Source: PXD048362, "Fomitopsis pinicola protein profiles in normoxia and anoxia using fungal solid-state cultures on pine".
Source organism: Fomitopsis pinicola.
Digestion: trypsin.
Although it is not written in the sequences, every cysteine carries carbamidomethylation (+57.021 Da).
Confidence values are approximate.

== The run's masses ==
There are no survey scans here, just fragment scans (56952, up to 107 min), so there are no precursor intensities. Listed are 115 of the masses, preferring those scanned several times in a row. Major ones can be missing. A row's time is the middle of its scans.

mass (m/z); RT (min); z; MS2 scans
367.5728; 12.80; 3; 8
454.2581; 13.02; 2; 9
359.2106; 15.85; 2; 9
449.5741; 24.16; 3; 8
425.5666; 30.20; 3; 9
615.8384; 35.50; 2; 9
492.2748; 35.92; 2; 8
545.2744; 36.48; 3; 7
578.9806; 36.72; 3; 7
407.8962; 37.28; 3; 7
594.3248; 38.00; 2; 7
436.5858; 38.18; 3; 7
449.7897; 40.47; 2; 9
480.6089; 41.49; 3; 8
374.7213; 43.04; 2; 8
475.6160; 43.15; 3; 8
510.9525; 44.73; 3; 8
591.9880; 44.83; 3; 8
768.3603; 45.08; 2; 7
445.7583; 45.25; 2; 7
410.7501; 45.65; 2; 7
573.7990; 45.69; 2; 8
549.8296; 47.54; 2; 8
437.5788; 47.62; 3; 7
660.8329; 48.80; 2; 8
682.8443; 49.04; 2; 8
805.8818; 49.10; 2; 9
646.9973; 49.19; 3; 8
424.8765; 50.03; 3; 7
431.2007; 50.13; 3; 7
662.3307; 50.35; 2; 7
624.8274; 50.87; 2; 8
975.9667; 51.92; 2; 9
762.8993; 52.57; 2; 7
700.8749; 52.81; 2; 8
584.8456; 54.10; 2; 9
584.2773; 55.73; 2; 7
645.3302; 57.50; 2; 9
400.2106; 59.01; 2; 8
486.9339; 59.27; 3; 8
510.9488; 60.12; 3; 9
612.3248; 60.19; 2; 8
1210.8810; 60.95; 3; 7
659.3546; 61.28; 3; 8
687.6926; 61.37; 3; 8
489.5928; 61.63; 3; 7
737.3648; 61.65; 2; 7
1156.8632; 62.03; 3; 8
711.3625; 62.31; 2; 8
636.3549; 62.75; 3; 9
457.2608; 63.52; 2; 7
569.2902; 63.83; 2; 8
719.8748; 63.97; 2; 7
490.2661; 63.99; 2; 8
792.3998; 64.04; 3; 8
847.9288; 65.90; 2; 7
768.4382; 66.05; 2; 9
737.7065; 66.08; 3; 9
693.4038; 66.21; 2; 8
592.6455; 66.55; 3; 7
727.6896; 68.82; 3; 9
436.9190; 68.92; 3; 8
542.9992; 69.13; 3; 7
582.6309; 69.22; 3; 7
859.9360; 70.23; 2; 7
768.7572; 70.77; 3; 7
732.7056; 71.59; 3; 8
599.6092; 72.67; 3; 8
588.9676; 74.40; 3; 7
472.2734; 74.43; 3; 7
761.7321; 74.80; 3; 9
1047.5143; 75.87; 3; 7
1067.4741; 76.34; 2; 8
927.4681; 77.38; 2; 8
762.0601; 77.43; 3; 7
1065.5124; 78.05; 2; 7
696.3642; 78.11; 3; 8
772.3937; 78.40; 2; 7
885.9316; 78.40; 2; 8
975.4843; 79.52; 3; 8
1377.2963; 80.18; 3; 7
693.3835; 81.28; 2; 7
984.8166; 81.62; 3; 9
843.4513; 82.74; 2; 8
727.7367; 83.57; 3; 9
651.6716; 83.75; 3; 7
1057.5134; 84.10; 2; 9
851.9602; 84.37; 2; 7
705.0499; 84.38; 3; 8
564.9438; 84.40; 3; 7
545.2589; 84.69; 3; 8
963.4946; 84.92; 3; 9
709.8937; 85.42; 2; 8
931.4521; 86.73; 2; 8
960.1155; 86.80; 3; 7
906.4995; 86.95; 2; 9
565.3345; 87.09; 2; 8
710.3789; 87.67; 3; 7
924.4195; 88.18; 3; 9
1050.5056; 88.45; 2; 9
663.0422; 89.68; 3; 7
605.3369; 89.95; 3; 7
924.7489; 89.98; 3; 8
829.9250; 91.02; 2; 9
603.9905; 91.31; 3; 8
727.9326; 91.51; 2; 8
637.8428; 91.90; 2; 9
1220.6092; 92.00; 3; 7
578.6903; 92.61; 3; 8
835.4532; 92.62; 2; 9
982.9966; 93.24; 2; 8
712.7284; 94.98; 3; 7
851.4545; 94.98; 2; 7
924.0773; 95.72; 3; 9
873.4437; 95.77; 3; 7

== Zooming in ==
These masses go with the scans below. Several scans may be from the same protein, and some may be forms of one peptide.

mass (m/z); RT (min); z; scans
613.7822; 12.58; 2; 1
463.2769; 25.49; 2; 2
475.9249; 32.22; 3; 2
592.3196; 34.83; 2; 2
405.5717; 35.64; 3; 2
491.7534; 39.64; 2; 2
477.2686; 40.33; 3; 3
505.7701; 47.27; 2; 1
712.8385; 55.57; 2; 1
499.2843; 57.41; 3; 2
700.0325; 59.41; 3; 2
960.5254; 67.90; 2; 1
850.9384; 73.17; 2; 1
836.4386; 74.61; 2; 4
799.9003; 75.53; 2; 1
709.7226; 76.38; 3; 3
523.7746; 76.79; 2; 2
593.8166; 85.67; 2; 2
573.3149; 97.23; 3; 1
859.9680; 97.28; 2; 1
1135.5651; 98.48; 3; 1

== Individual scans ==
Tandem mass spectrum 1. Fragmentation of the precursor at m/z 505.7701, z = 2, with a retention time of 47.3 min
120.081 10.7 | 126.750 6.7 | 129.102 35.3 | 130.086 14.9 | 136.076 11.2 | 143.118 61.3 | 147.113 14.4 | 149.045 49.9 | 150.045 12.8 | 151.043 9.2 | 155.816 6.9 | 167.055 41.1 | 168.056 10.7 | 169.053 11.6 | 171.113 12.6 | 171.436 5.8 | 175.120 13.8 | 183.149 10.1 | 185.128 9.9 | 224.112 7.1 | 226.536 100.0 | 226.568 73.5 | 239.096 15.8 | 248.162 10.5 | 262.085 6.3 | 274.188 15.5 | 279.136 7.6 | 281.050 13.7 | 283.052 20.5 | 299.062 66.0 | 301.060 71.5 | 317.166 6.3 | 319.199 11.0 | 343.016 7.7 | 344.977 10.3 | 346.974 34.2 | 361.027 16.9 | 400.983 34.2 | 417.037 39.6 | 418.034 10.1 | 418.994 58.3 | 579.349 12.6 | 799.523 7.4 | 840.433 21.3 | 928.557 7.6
Explained peaks: 143.12 a2, 129.10 y1-H2O, 840.43 y7, 130.09 y1-NH3, 147.11 y1, 579.35 y5, 171.11 b2, 319.20 y3, 120.08 Imm-F, 248.16 y2
Rank 1: GITCFIATK
Probability: 0.85
Protein: Short/branched chain specific acyl-CoA dehydrogenase, mitochondrial (FOMPIDRAFT_1131568, S8F286, Fomitopsis schrenkii)

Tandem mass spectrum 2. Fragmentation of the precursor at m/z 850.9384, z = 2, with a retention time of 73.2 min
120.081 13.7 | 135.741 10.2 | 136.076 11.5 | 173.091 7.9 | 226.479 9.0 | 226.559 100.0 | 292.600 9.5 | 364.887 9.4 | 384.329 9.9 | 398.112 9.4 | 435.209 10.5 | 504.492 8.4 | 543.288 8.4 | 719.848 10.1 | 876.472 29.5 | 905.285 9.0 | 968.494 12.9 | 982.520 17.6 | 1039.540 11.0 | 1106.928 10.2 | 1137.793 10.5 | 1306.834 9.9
Explained peaks: 120.08 Imm-F, 968.49 y8, 136.08 Imm-Y, 1039.54 y9, 435.21 y3, 173.09 b2
Rank 1: TAFTGALASYAIVCQK
Probability: 0.90
Protein: Endoplasmic reticulum protein (FOMPIDRAFT_1024353, S8FBZ7, Fomitopsis schrenkii)

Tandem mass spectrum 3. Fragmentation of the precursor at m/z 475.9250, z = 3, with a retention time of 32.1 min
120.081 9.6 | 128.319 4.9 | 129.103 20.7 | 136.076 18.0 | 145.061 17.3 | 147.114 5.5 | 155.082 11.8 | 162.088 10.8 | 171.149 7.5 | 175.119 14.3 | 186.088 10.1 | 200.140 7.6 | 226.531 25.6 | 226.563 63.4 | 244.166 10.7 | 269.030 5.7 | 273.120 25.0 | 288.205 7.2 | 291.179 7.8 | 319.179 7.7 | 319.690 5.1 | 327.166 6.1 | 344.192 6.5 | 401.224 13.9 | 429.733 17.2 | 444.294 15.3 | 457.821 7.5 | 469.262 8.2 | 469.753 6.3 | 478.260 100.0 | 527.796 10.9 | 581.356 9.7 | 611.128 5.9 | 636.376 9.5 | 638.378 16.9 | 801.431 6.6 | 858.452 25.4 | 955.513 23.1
Explained peaks: 478.26 y4, 129.10 y1-H2O, 244.17 y2, 120.08 Imm-F, 801.43 b8, 147.11 y1
Rank 1: GLAPFIAMFFSPK
Probability: 0.70
Protein: F-box domain-containing protein (FOMPIDRAFT_84739, S8FSG2, Fomitopsis schrenkii), if the peptide is right

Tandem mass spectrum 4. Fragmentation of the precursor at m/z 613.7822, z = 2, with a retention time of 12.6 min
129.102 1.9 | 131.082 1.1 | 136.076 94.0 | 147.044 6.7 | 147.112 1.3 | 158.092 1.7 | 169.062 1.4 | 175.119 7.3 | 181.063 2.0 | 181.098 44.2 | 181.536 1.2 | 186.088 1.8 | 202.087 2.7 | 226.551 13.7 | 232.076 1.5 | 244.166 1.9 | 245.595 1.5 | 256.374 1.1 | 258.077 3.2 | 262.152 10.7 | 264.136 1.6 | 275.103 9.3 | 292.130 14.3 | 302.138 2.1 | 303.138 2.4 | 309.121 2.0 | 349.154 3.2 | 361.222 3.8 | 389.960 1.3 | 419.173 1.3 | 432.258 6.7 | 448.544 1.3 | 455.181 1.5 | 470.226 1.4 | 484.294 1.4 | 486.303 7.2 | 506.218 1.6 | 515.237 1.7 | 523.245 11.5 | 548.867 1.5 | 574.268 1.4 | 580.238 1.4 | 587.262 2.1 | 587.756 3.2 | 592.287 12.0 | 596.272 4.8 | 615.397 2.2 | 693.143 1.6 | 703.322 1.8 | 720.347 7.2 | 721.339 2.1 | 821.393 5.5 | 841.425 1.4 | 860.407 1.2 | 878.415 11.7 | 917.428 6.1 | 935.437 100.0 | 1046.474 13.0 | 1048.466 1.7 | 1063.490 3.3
Explained peaks: 935.44 y9, 136.08 Imm-Y, 292.13 b2, 1046.47 y10-NH3, 592.29 y5, 878.42 y8, 523.25 y10-H2O^2+, 262.15 y2, 275.10 b2-NH3, 175.12 y1, 720.35 y6, 432.26 y4, 917.43 y9-H2O, 821.39 y7, 361.22 y3, 1063.49 y10, 349.15 b3, 703.32 y6-NH3, 186.09 int QG, 158.09 y1-NH3, 264.14 a2, 232.08 int CA, 860.41 y8-H2O
Rank 1: YQGGTQCAVSR
Probability: 0.75

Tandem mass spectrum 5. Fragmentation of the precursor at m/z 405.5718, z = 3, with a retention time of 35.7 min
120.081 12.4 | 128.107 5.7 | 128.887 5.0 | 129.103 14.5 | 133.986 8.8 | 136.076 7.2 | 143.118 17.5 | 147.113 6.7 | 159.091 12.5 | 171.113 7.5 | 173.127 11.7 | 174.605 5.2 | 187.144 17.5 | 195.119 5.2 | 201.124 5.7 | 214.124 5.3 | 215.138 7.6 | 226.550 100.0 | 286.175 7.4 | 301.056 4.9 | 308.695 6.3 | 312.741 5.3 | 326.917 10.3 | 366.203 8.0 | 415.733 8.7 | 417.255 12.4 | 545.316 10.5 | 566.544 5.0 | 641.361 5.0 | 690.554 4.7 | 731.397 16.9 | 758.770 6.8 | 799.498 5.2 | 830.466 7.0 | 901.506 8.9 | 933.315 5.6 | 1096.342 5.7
Explained peaks: 731.40 y6, 129.10 y1-H2O, 159.09 Imm-W, 417.26 y4, 173.13 a2, 545.32 y5, 901.51 y8, 415.73 y7^2+, 366.20 y6^2+, 286.18 int TLA, 830.47 y7, 147.11 y1, 201.12 b2
Rank 1: VTLAVWQGGRK
Probability: 0.99
Protein: Large ribosomal subunit protein uL6 alpha-beta domain-containing protein (FOMPIDRAFT_1022295, S8EFF2, Fomitopsis schrenkii)

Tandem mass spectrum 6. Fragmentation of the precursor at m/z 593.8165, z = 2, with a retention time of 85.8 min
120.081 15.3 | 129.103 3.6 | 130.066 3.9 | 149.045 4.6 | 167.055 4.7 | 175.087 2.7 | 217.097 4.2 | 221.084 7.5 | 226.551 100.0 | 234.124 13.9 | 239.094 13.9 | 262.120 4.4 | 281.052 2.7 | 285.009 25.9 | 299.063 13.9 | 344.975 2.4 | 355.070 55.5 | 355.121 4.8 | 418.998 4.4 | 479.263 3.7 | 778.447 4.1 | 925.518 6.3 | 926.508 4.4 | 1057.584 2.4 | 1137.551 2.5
Explained peaks: 120.08 Imm-F, 234.12 a2, 925.52 y8, 262.12 b2, 778.45 y7, 479.26 y4, 129.10 y1-H2O
Rank 1: NFFSVINFAK
Probability: 0.90
Protein: N1221-domain-containing protein (FOMPIDRAFT_1022279, S8G012, Fomitopsis schrenkii)

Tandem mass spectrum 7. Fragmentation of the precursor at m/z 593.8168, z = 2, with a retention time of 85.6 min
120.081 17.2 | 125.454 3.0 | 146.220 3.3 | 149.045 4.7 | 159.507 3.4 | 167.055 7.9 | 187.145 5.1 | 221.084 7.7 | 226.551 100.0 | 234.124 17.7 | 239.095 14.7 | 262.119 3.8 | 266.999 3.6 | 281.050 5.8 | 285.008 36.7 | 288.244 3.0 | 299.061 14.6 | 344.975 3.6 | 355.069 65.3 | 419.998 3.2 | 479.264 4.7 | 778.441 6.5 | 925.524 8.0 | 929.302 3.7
Same precursor as scan 6 and at about the same time. Shared peaks include that scan's b2, y4, y7 and y8.
Explained peaks: 234.12 a2, 120.08 Imm-F, 925.52 y8, 778.44 y7, 479.26 y4, 262.12 b2
Rank 1: NFFSVINFAK
Probability: 0.90
Protein: N1221-domain-containing protein (FOMPIDRAFT_1022279, S8G012, Fomitopsis schrenkii)

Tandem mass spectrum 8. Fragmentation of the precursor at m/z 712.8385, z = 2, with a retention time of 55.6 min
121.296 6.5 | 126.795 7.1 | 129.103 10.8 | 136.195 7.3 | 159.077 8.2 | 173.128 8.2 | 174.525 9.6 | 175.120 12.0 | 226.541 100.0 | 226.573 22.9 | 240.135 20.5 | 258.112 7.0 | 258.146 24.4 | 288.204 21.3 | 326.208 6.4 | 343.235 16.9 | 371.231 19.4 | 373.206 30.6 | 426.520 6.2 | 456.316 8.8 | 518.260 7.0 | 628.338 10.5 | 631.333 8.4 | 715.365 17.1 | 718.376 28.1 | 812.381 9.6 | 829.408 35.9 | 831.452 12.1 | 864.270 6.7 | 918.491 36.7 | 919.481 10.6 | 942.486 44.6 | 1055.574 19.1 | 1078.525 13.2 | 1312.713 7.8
Explained peaks: 918.49 y8, 718.38 y6, 288.20 y2, 1078.53 y9, 831.45 y7, 175.12 y1, 159.08 b2, 518.26 y4
Rank 1: ASSTCSLSLDDLR
Probability: 0.99
Protein: Short/branched chain specific acyl-CoA dehydrogenase, mitochondrial (FOMPIDRAFT_1131568, S8F286, Fomitopsis schrenkii)

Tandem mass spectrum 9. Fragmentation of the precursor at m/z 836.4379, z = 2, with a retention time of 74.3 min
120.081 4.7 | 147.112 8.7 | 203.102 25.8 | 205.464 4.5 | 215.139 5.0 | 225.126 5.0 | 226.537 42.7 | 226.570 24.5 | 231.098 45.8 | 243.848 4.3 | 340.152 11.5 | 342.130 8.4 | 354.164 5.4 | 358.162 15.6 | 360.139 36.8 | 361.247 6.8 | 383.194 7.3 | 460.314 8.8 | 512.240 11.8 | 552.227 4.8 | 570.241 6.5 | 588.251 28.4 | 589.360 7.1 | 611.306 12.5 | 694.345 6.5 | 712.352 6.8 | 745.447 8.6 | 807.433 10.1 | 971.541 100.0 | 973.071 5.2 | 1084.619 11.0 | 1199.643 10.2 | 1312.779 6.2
Explained peaks: 971.54 y9, 231.10 b2, 360.14 b3, 588.25 b5, 203.10 a2, 358.16 int ELD, 611.31 int PEGVEV, 340.15 int ELD-H2O, 1084.62 y10, 1199.64 y11, 460.31 y4, 147.11 y1, 745.45 y7, 342.13 b3-H2O, 383.19 int PEGV, 589.36 y5, 361.25 y3, 570.24 b5-H2O, 215.14 int TI
Rank 1: TEELDIPEGVEVTIK
Probability: 0.99
Protein: Large ribosomal subunit protein uL6 alpha-beta domain-containing protein (FOMPIDRAFT_1022295, S8EFF2, Fomitopsis schrenkii)

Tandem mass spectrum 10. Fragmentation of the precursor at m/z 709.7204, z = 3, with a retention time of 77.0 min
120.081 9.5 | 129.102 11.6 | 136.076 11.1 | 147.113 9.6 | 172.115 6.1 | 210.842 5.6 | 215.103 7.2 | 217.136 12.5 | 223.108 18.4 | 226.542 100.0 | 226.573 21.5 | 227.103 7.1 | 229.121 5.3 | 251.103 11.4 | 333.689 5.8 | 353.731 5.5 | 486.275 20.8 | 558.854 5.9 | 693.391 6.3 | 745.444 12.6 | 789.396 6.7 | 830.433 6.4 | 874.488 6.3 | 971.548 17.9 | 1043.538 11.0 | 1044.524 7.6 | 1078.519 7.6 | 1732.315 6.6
Explained peaks: 486.28 y9^2+, 971.55 y9, 745.44 y7, 129.10 y1-H2O, 1043.54 b9, 147.11 y1, 215.10 b2, 874.49 y8
Rank 1: DVLKTEELDIPEGVEVTIK
Probability: 0.45
Competing matches: DVIKTEELDIPEGVEVTIK (confidence 0.45)
The sequence fits with Ile and with Leu.
Protein: Large ribosomal subunit protein uL6 alpha-beta domain-containing protein (FOMPIDRAFT_1022295, S8EFF2, Fomitopsis schrenkii)

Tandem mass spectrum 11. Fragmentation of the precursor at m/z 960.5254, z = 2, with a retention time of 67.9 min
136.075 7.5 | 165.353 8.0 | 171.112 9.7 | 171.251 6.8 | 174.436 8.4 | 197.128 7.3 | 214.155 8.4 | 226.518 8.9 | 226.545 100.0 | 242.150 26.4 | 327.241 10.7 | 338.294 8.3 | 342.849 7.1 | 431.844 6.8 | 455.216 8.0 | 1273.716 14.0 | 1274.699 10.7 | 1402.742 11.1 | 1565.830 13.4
Explained peaks: 242.15 b3, 1273.72 y12, 1565.83 y14, 1402.74 y13, 171.11 b2, 214.16 a3, 136.08 Imm-Y
Rank 1: IGAIYEGTSNIQLQTIAK
Probability: 0.90
Protein: Short/branched chain specific acyl-CoA dehydrogenase, mitochondrial (FOMPIDRAFT_1131568, S8F286, Fomitopsis schrenkii)

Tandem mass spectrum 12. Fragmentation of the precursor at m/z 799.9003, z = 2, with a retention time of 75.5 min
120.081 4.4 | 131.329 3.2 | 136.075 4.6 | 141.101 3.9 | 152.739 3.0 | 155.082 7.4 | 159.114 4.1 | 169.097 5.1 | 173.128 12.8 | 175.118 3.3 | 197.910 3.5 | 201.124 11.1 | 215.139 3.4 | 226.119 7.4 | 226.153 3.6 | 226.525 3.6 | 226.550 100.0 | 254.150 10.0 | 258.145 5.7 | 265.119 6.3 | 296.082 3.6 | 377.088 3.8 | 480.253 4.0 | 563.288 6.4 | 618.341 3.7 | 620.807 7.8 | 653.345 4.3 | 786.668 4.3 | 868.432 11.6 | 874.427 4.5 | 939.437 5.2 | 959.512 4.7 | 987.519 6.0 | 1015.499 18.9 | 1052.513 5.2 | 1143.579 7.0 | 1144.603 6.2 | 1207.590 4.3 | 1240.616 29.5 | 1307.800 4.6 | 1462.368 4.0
Explained peaks: 1240.62 y10, 1015.50 y8, 173.13 a2, 868.43 y7, 201.12 b2, 620.81 y10^2+, 1143.58 y9, 563.29 y9-H2O^2+, 258.15 b3, 1052.51 b10, 136.08 Imm-Y, 120.08 Imm-F, 618.34 y5, 175.12 y1
Rank 1: SLGTPQFSYAWVSR
Probability: 0.99
Protein: Endoplasmic reticulum protein (FOMPIDRAFT_1024353, S8FBZ7, Fomitopsis schrenkii)

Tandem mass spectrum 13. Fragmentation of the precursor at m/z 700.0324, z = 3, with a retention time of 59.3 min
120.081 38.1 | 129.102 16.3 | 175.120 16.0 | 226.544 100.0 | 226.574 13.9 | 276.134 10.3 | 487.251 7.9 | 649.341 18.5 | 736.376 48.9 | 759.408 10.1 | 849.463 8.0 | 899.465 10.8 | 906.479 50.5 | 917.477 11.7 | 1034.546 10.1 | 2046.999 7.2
Explained peaks: 906.48 y8, 736.38 y6, 120.08 b2-H2O^2+, 649.34 y5, 175.12 y1, 917.48 b9, 899.47 b9-H2O, 276.13 int QF, 759.41 b7, 1034.55 y9, 849.46 y7
Rank 1: KQFGQAVGTFQGLSFQQAR
Probability: 0.90
Protein: Short/branched chain specific acyl-CoA dehydrogenase, mitochondrial (FOMPIDRAFT_1131568, S8F286, Fomitopsis schrenkii)

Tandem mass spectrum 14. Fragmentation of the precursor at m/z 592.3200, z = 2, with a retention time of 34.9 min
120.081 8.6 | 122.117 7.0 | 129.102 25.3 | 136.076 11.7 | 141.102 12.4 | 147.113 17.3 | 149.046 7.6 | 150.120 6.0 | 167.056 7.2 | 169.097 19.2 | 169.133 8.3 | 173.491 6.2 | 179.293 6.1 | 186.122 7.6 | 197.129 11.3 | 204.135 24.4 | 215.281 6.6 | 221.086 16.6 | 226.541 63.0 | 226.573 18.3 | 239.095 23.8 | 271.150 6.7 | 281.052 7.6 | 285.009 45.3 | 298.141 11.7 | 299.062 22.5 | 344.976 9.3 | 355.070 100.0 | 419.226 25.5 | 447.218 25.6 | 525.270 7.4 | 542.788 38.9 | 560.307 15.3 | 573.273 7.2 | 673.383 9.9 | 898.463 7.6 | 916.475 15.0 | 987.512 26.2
Explained peaks: 542.79 y11^2+, 987.51 y10, 447.22 y5, 129.10 y1-H2O, 204.14 y2, 147.11 y1, 560.31 y6, 916.48 y9, 298.14 int PAE, 197.13 b2, 673.38 y7, 169.13 a2, 898.46 y9-H2O, 525.27 int PAENI
Rank 1: VPAENIIGGEGK
Probability: 0.99
Protein: Short/branched chain specific acyl-CoA dehydrogenase, mitochondrial (FOMPIDRAFT_1131568, S8F286, Fomitopsis schrenkii)

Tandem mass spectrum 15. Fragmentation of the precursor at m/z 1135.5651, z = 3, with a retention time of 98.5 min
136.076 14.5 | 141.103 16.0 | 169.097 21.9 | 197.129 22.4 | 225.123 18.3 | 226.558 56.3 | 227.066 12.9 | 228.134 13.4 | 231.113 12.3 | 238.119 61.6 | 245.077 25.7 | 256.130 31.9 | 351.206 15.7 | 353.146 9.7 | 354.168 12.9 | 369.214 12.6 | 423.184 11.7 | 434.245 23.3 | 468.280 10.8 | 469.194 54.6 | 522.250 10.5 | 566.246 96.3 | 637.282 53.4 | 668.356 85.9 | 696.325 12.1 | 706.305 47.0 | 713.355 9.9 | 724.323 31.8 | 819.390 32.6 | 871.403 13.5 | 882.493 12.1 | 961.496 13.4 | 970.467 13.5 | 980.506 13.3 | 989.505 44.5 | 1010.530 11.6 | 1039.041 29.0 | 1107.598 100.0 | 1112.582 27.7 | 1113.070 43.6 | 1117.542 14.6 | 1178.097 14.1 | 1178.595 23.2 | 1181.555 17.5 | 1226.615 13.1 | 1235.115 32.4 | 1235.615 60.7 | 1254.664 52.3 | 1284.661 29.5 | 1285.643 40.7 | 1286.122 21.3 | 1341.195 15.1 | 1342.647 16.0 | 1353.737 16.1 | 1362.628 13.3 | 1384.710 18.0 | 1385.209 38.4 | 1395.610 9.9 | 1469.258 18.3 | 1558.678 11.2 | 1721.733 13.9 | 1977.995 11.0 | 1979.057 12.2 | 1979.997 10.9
Explained peaks: 989.51 b17^2+, 1117.54 b9, 136.08 Imm-Y, 980.51 b17-H2O^2+, 1978.00 b17
Rank 1: WQPRESYGLPLHLSALEAMNM[Oxidation]ALTSGSVDTI with an M+1 precursor
Probability: 0.25
Competing matches: WQPRESYGLPLHLSALEAM[Oxidation]NMALTSGSVDTI with an M+1 precursor (confidence 0.15)
Positional isomers that this scan does not fully resolve.
Protein: Mediator of RNA polymerase II transcription subunit 13 (FOMPIDRAFT_1131657, S8DRJ7, Fomitopsis schrenkii), if the peptide is right

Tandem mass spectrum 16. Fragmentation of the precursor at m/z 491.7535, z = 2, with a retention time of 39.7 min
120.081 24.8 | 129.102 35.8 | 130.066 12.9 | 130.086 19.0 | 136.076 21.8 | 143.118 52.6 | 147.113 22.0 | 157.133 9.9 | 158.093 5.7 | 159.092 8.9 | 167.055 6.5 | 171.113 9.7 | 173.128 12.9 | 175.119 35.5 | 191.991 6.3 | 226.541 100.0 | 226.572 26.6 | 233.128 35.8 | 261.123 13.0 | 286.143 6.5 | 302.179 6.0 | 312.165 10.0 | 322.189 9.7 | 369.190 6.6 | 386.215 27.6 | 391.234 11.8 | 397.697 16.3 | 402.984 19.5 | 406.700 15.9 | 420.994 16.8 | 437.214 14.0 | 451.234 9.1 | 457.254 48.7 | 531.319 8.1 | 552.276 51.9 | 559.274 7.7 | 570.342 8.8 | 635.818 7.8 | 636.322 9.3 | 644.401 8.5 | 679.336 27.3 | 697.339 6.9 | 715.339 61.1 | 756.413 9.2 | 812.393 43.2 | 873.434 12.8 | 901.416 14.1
Explained peaks: 715.34 y5, 143.12 a2, 552.28 y4, 812.39 y6, 175.12 y1, 679.34 b6, 120.08 Imm-F, 136.08 Imm-Y, 397.70 y6-H2O^2+, 406.70 y6^2+, 171.11 b2, 451.23 y3, 697.34 y5-H2O, 158.09 y1-NH3
Rank 1: AVPYTFER
Probability: 0.99
Protein: Short/branched chain specific acyl-CoA dehydrogenase, mitochondrial (FOMPIDRAFT_1131568, S8F286, Fomitopsis schrenkii)
Likely interfering peptide: LSQDRDWLAGPGR/3 at m/z 490.92, with 386.22 y4, 457.25 y5, 756.41 y7, 901.42 b7

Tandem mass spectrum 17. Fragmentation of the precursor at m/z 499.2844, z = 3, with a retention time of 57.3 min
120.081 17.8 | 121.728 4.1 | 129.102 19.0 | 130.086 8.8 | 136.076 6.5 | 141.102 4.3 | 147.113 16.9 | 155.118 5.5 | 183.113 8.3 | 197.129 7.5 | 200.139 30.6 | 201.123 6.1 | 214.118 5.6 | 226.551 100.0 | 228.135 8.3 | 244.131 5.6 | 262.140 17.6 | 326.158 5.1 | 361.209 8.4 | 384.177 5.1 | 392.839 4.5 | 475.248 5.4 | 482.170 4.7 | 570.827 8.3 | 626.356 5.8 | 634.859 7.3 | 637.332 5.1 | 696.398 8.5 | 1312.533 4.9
Explained peaks: 200.14 a2, 129.10 y1-H2O, 262.14 y2, 147.11 y1, 130.09 y1-NH3, 361.21 y3, 570.83 y9^2+, 228.14 b2, 634.86 y10^2+, 244.13 y2-H2O, 475.25 y4
Rank 1: NLQWRPIINVDK
Probability: 0.99
Protein: Large ribosomal subunit protein uL15/eL18 domain-containing protein (FOMPIDRAFT_1026549, S8DIL0, Fomitopsis schrenkii)

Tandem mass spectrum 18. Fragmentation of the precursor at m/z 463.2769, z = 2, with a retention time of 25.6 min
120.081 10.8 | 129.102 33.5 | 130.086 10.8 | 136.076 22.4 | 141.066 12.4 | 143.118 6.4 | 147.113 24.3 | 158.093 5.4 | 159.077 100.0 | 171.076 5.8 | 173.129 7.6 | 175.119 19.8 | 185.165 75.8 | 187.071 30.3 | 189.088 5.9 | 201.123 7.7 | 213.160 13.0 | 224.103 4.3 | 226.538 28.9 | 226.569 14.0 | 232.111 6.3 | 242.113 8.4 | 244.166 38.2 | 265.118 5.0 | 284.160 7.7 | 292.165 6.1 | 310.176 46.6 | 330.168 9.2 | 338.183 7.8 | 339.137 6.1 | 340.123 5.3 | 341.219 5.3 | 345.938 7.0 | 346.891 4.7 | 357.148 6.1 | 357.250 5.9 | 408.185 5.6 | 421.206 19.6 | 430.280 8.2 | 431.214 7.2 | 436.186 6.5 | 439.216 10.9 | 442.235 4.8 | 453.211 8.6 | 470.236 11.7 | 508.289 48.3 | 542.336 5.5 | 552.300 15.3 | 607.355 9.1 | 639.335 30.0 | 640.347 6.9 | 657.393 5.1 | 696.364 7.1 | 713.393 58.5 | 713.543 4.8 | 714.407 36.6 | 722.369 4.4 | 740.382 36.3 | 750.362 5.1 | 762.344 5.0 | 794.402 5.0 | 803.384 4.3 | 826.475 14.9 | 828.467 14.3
Explained peaks: 185.17 a2, 713.39 y7, 244.17 y2, 129.10 y1-H2O, 147.11 y1, 826.48 y8, 213.16 b2, 130.09 y1-NH3, 696.36 y7-NH3, 357.25 y3, 542.34 y5
Rank 1: VLGNGQLPK
Probability: 0.99
Protein: Large ribosomal subunit protein uL15/eL18 domain-containing protein (FOMPIDRAFT_1026549, S8DIL0, Fomitopsis schrenkii)

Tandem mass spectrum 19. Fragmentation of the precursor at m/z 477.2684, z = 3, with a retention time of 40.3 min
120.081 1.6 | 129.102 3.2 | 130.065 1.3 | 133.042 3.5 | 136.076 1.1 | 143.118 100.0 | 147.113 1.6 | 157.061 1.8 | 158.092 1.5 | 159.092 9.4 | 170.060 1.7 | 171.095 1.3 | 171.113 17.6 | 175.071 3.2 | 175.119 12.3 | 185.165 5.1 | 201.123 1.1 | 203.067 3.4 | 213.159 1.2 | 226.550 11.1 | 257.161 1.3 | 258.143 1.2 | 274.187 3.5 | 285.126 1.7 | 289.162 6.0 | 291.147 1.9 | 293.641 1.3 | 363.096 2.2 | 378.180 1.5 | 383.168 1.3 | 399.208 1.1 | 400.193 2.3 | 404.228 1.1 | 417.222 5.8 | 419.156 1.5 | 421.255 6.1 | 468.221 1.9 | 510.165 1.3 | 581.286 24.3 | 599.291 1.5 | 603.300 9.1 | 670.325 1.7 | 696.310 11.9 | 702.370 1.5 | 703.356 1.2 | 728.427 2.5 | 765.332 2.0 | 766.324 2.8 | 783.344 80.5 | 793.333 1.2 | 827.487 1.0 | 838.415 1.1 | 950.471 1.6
Explained peaks: 175.12 y1, 159.09 Imm-W, 603.30 y5, 289.16 y3, 417.22 y4, 728.43 b7, 400.19 y4-NH3, 702.37 y6, 158.09 y1-NH3, 293.64 y5-NH3^2+, 399.21 y4-H2O, 827.49 b8
Rank 1: TNKVTLAVWQGGR
Probability: 0.90
Protein: Large ribosomal subunit protein uL6 alpha-beta domain-containing protein (FOMPIDRAFT_1022295, S8EFF2, Fomitopsis schrenkii)
Likely interfering peptide: GISDCFVR/2 at m/z 477.23, with 171.11 b2, 258.14 b3, 274.19 y2, 421.26 y3, 581.29 y4, 696.31 y5, 783.34 y6

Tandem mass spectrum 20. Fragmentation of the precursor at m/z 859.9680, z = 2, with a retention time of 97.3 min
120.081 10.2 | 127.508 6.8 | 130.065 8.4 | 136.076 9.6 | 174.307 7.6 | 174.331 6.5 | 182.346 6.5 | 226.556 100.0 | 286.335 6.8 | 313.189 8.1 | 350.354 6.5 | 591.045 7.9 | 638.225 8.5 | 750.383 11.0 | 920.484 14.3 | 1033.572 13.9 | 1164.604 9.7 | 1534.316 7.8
Explained peaks: 920.48 y9, 1033.57 y10, 750.38 y7, 120.08 Imm-F, 1164.60 y11, 313.19 int LAQ
Rank 1: IGIAAQMLGLAQGAFEK with an M+1 precursor
Probability: 0.90
Protein: Short/branched chain specific acyl-CoA dehydrogenase, mitochondrial (FOMPIDRAFT_1131568, S8F286, Fomitopsis schrenkii)

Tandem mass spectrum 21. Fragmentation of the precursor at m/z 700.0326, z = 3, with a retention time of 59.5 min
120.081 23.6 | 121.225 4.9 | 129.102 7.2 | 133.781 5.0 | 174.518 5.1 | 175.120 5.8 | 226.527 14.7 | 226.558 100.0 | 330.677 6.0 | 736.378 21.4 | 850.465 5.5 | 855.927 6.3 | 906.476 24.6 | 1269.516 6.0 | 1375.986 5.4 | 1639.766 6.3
Same precursor as scan 13 and at about the same time. The peaks in common include that scan's y1, y6 and y8.
Explained peaks: 906.48 y8, 120.08 b2-H2O^2+, 736.38 y6, 330.68 b6^2+, 175.12 y1
Rank 1: KQFGQAVGTFQGLSFQQAR
Probability: 0.60
Protein: Short/branched chain specific acyl-CoA dehydrogenase, mitochondrial (FOMPIDRAFT_1131568, S8F286, Fomitopsis schrenkii), if the peptide is right

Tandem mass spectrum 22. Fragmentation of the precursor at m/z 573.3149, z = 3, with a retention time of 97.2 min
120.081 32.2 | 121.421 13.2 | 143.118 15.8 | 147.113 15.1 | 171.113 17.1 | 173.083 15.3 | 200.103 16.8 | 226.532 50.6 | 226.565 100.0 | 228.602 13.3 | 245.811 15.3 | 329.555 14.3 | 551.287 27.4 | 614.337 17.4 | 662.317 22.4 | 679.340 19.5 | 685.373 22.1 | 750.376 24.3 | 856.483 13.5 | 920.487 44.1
Explained peaks: 920.49 y9, 120.08 Imm-F, 551.29 y5, 750.38 y7, 662.32 y6-NH3, 685.37 b7, 679.34 y6, 171.11 b2, 200.10 int AQ, 143.12 a2, 147.11 y1
Rank 1: IGIAAQMLGLAQGAFEK
Probability: 0.90
Protein: Short/branched chain specific acyl-CoA dehydrogenase, mitochondrial (FOMPIDRAFT_1131568, S8F286, Fomitopsis schrenkii)

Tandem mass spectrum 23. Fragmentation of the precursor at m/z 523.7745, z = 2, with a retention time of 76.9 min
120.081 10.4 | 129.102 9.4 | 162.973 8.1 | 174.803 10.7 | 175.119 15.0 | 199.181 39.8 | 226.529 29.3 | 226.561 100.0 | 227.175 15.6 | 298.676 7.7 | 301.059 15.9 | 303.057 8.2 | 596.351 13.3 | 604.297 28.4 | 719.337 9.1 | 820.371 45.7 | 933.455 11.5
Explained peaks: 820.37 y6, 199.18 a2, 604.30 y4, 227.18 b2, 175.12 y1, 933.46 y7
Rank 1: LLTDGWWR
Probability: 0.99
Protein: Delta(24(24(1)))-sterol reductase (FOMPIDRAFT_1024448, S8E115, Fomitopsis schrenkii)

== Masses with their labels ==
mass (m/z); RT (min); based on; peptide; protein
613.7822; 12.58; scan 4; YQGGTQCAVSR (uncertain); -
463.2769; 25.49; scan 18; VLGNGQLPK; Large ribosomal subunit protein uL15/eL18 domain-containing protein (S8DIL0)
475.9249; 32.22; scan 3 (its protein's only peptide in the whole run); GLAPFIAMFFSPK (uncertain); F-box domain-containing protein (S8FSG2), if the peptide is right (rests on one peptide)
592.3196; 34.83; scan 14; VPAENIIGGEGK; Short/branched chain specific acyl-CoA dehydrogenase, mitochondrial (S8F286)
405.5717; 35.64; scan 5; VTLAVWQGGRK; Large ribosomal subunit protein uL6 alpha-beta domain-containing protein (S8EFF2)
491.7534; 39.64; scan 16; AVPYTFER; Short/branched chain specific acyl-CoA dehydrogenase, mitochondrial (S8F286)
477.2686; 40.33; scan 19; TNKVTLAVWQGGR; Large ribosomal subunit protein uL6 alpha-beta domain-containing protein (S8EFF2)
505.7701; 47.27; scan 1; GITCFIATK; Short/branched chain specific acyl-CoA dehydrogenase, mitochondrial (S8F286)
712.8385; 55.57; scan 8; ASSTCSLSLDDLR; Short/branched chain specific acyl-CoA dehydrogenase, mitochondrial (S8F286)
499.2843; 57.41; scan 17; NLQWRPIINVDK; Large ribosomal subunit protein uL15/eL18 domain-containing protein (S8DIL0)
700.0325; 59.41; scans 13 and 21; KQFGQAVGTFQGLSFQQAR; Short/branched chain specific acyl-CoA dehydrogenase, mitochondrial (S8F286)
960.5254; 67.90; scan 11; IGAIYEGTSNIQLQTIAK; Short/branched chain specific acyl-CoA dehydrogenase, mitochondrial (S8F286)
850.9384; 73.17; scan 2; TAFTGALASYAIVCQK; Endoplasmic reticulum protein (S8FBZ7)
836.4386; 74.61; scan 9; TEELDIPEGVEVTIK; Large ribosomal subunit protein uL6 alpha-beta domain-containing protein (S8EFF2)
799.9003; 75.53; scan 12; SLGTPQFSYAWVSR; Endoplasmic reticulum protein (S8FBZ7)
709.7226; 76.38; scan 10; DVLKTEELDIPEGVEVTIK (I or L uncertain); Large ribosomal subunit protein uL6 alpha-beta domain-containing protein (S8EFF2)
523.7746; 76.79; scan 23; LLTDGWWR; Delta(24(24(1)))-sterol reductase (S8E115)
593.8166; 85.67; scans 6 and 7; NFFSVINFAK; N1221-domain-containing protein (S8G012)
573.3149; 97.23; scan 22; IGIAAQMLGLAQGAFEK; Short/branched chain specific acyl-CoA dehydrogenase, mitochondrial (S8F286)
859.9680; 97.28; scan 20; IGIAAQMLGLAQGAFEK with an M+1 precursor; Short/branched chain specific acyl-CoA dehydrogenase, mitochondrial (S8F286)
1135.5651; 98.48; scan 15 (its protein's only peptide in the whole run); WQPRESYGLPLHLSALEAMNM[Oxidation]ALTSGSVDTI with an M+1 precursor (only a guess); Mediator of RNA polymerase II transcription subunit 13 (S8DRJ7), if the peptide is right (rests on one peptide)

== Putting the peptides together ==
- Scans 1, 8, 11, 13, 14, 16, 20 and 22: 7 peptides of Short/branched chain specific acyl-CoA dehydrogenase, mitochondrial (FOMPIDRAFT_1131568, S8F286, Fomitopsis schrenkii). These scans cover residues 216-224, 241-265, 279-322 and 393-410 of its 417 residues. Scan 21 may belong here too.
- Scans 2 and 12: 2 peptides of Endoplasmic reticulum protein (FOMPIDRAFT_1024353, S8FBZ7, Fomitopsis schrenkii). These scans cover residues 40-69 of its 253 residues.
- Scans 5, 9, 10 and 19: 4 peptides of Large ribosomal subunit protein uL6 alpha-beta domain-containing protein (FOMPIDRAFT_1022295, S8EFF2, Fomitopsis schrenkii). These scans cover residues 3-21 and 52-65 of its 190 residues.
- Scans 17 and 18: 2 peptides of Large ribosomal subunit protein uL15/eL18 domain-containing protein (FOMPIDRAFT_1026549, S8DIL0, Fomitopsis schrenkii). These scans cover residues 66-77 and 110-118 of its 147 residues.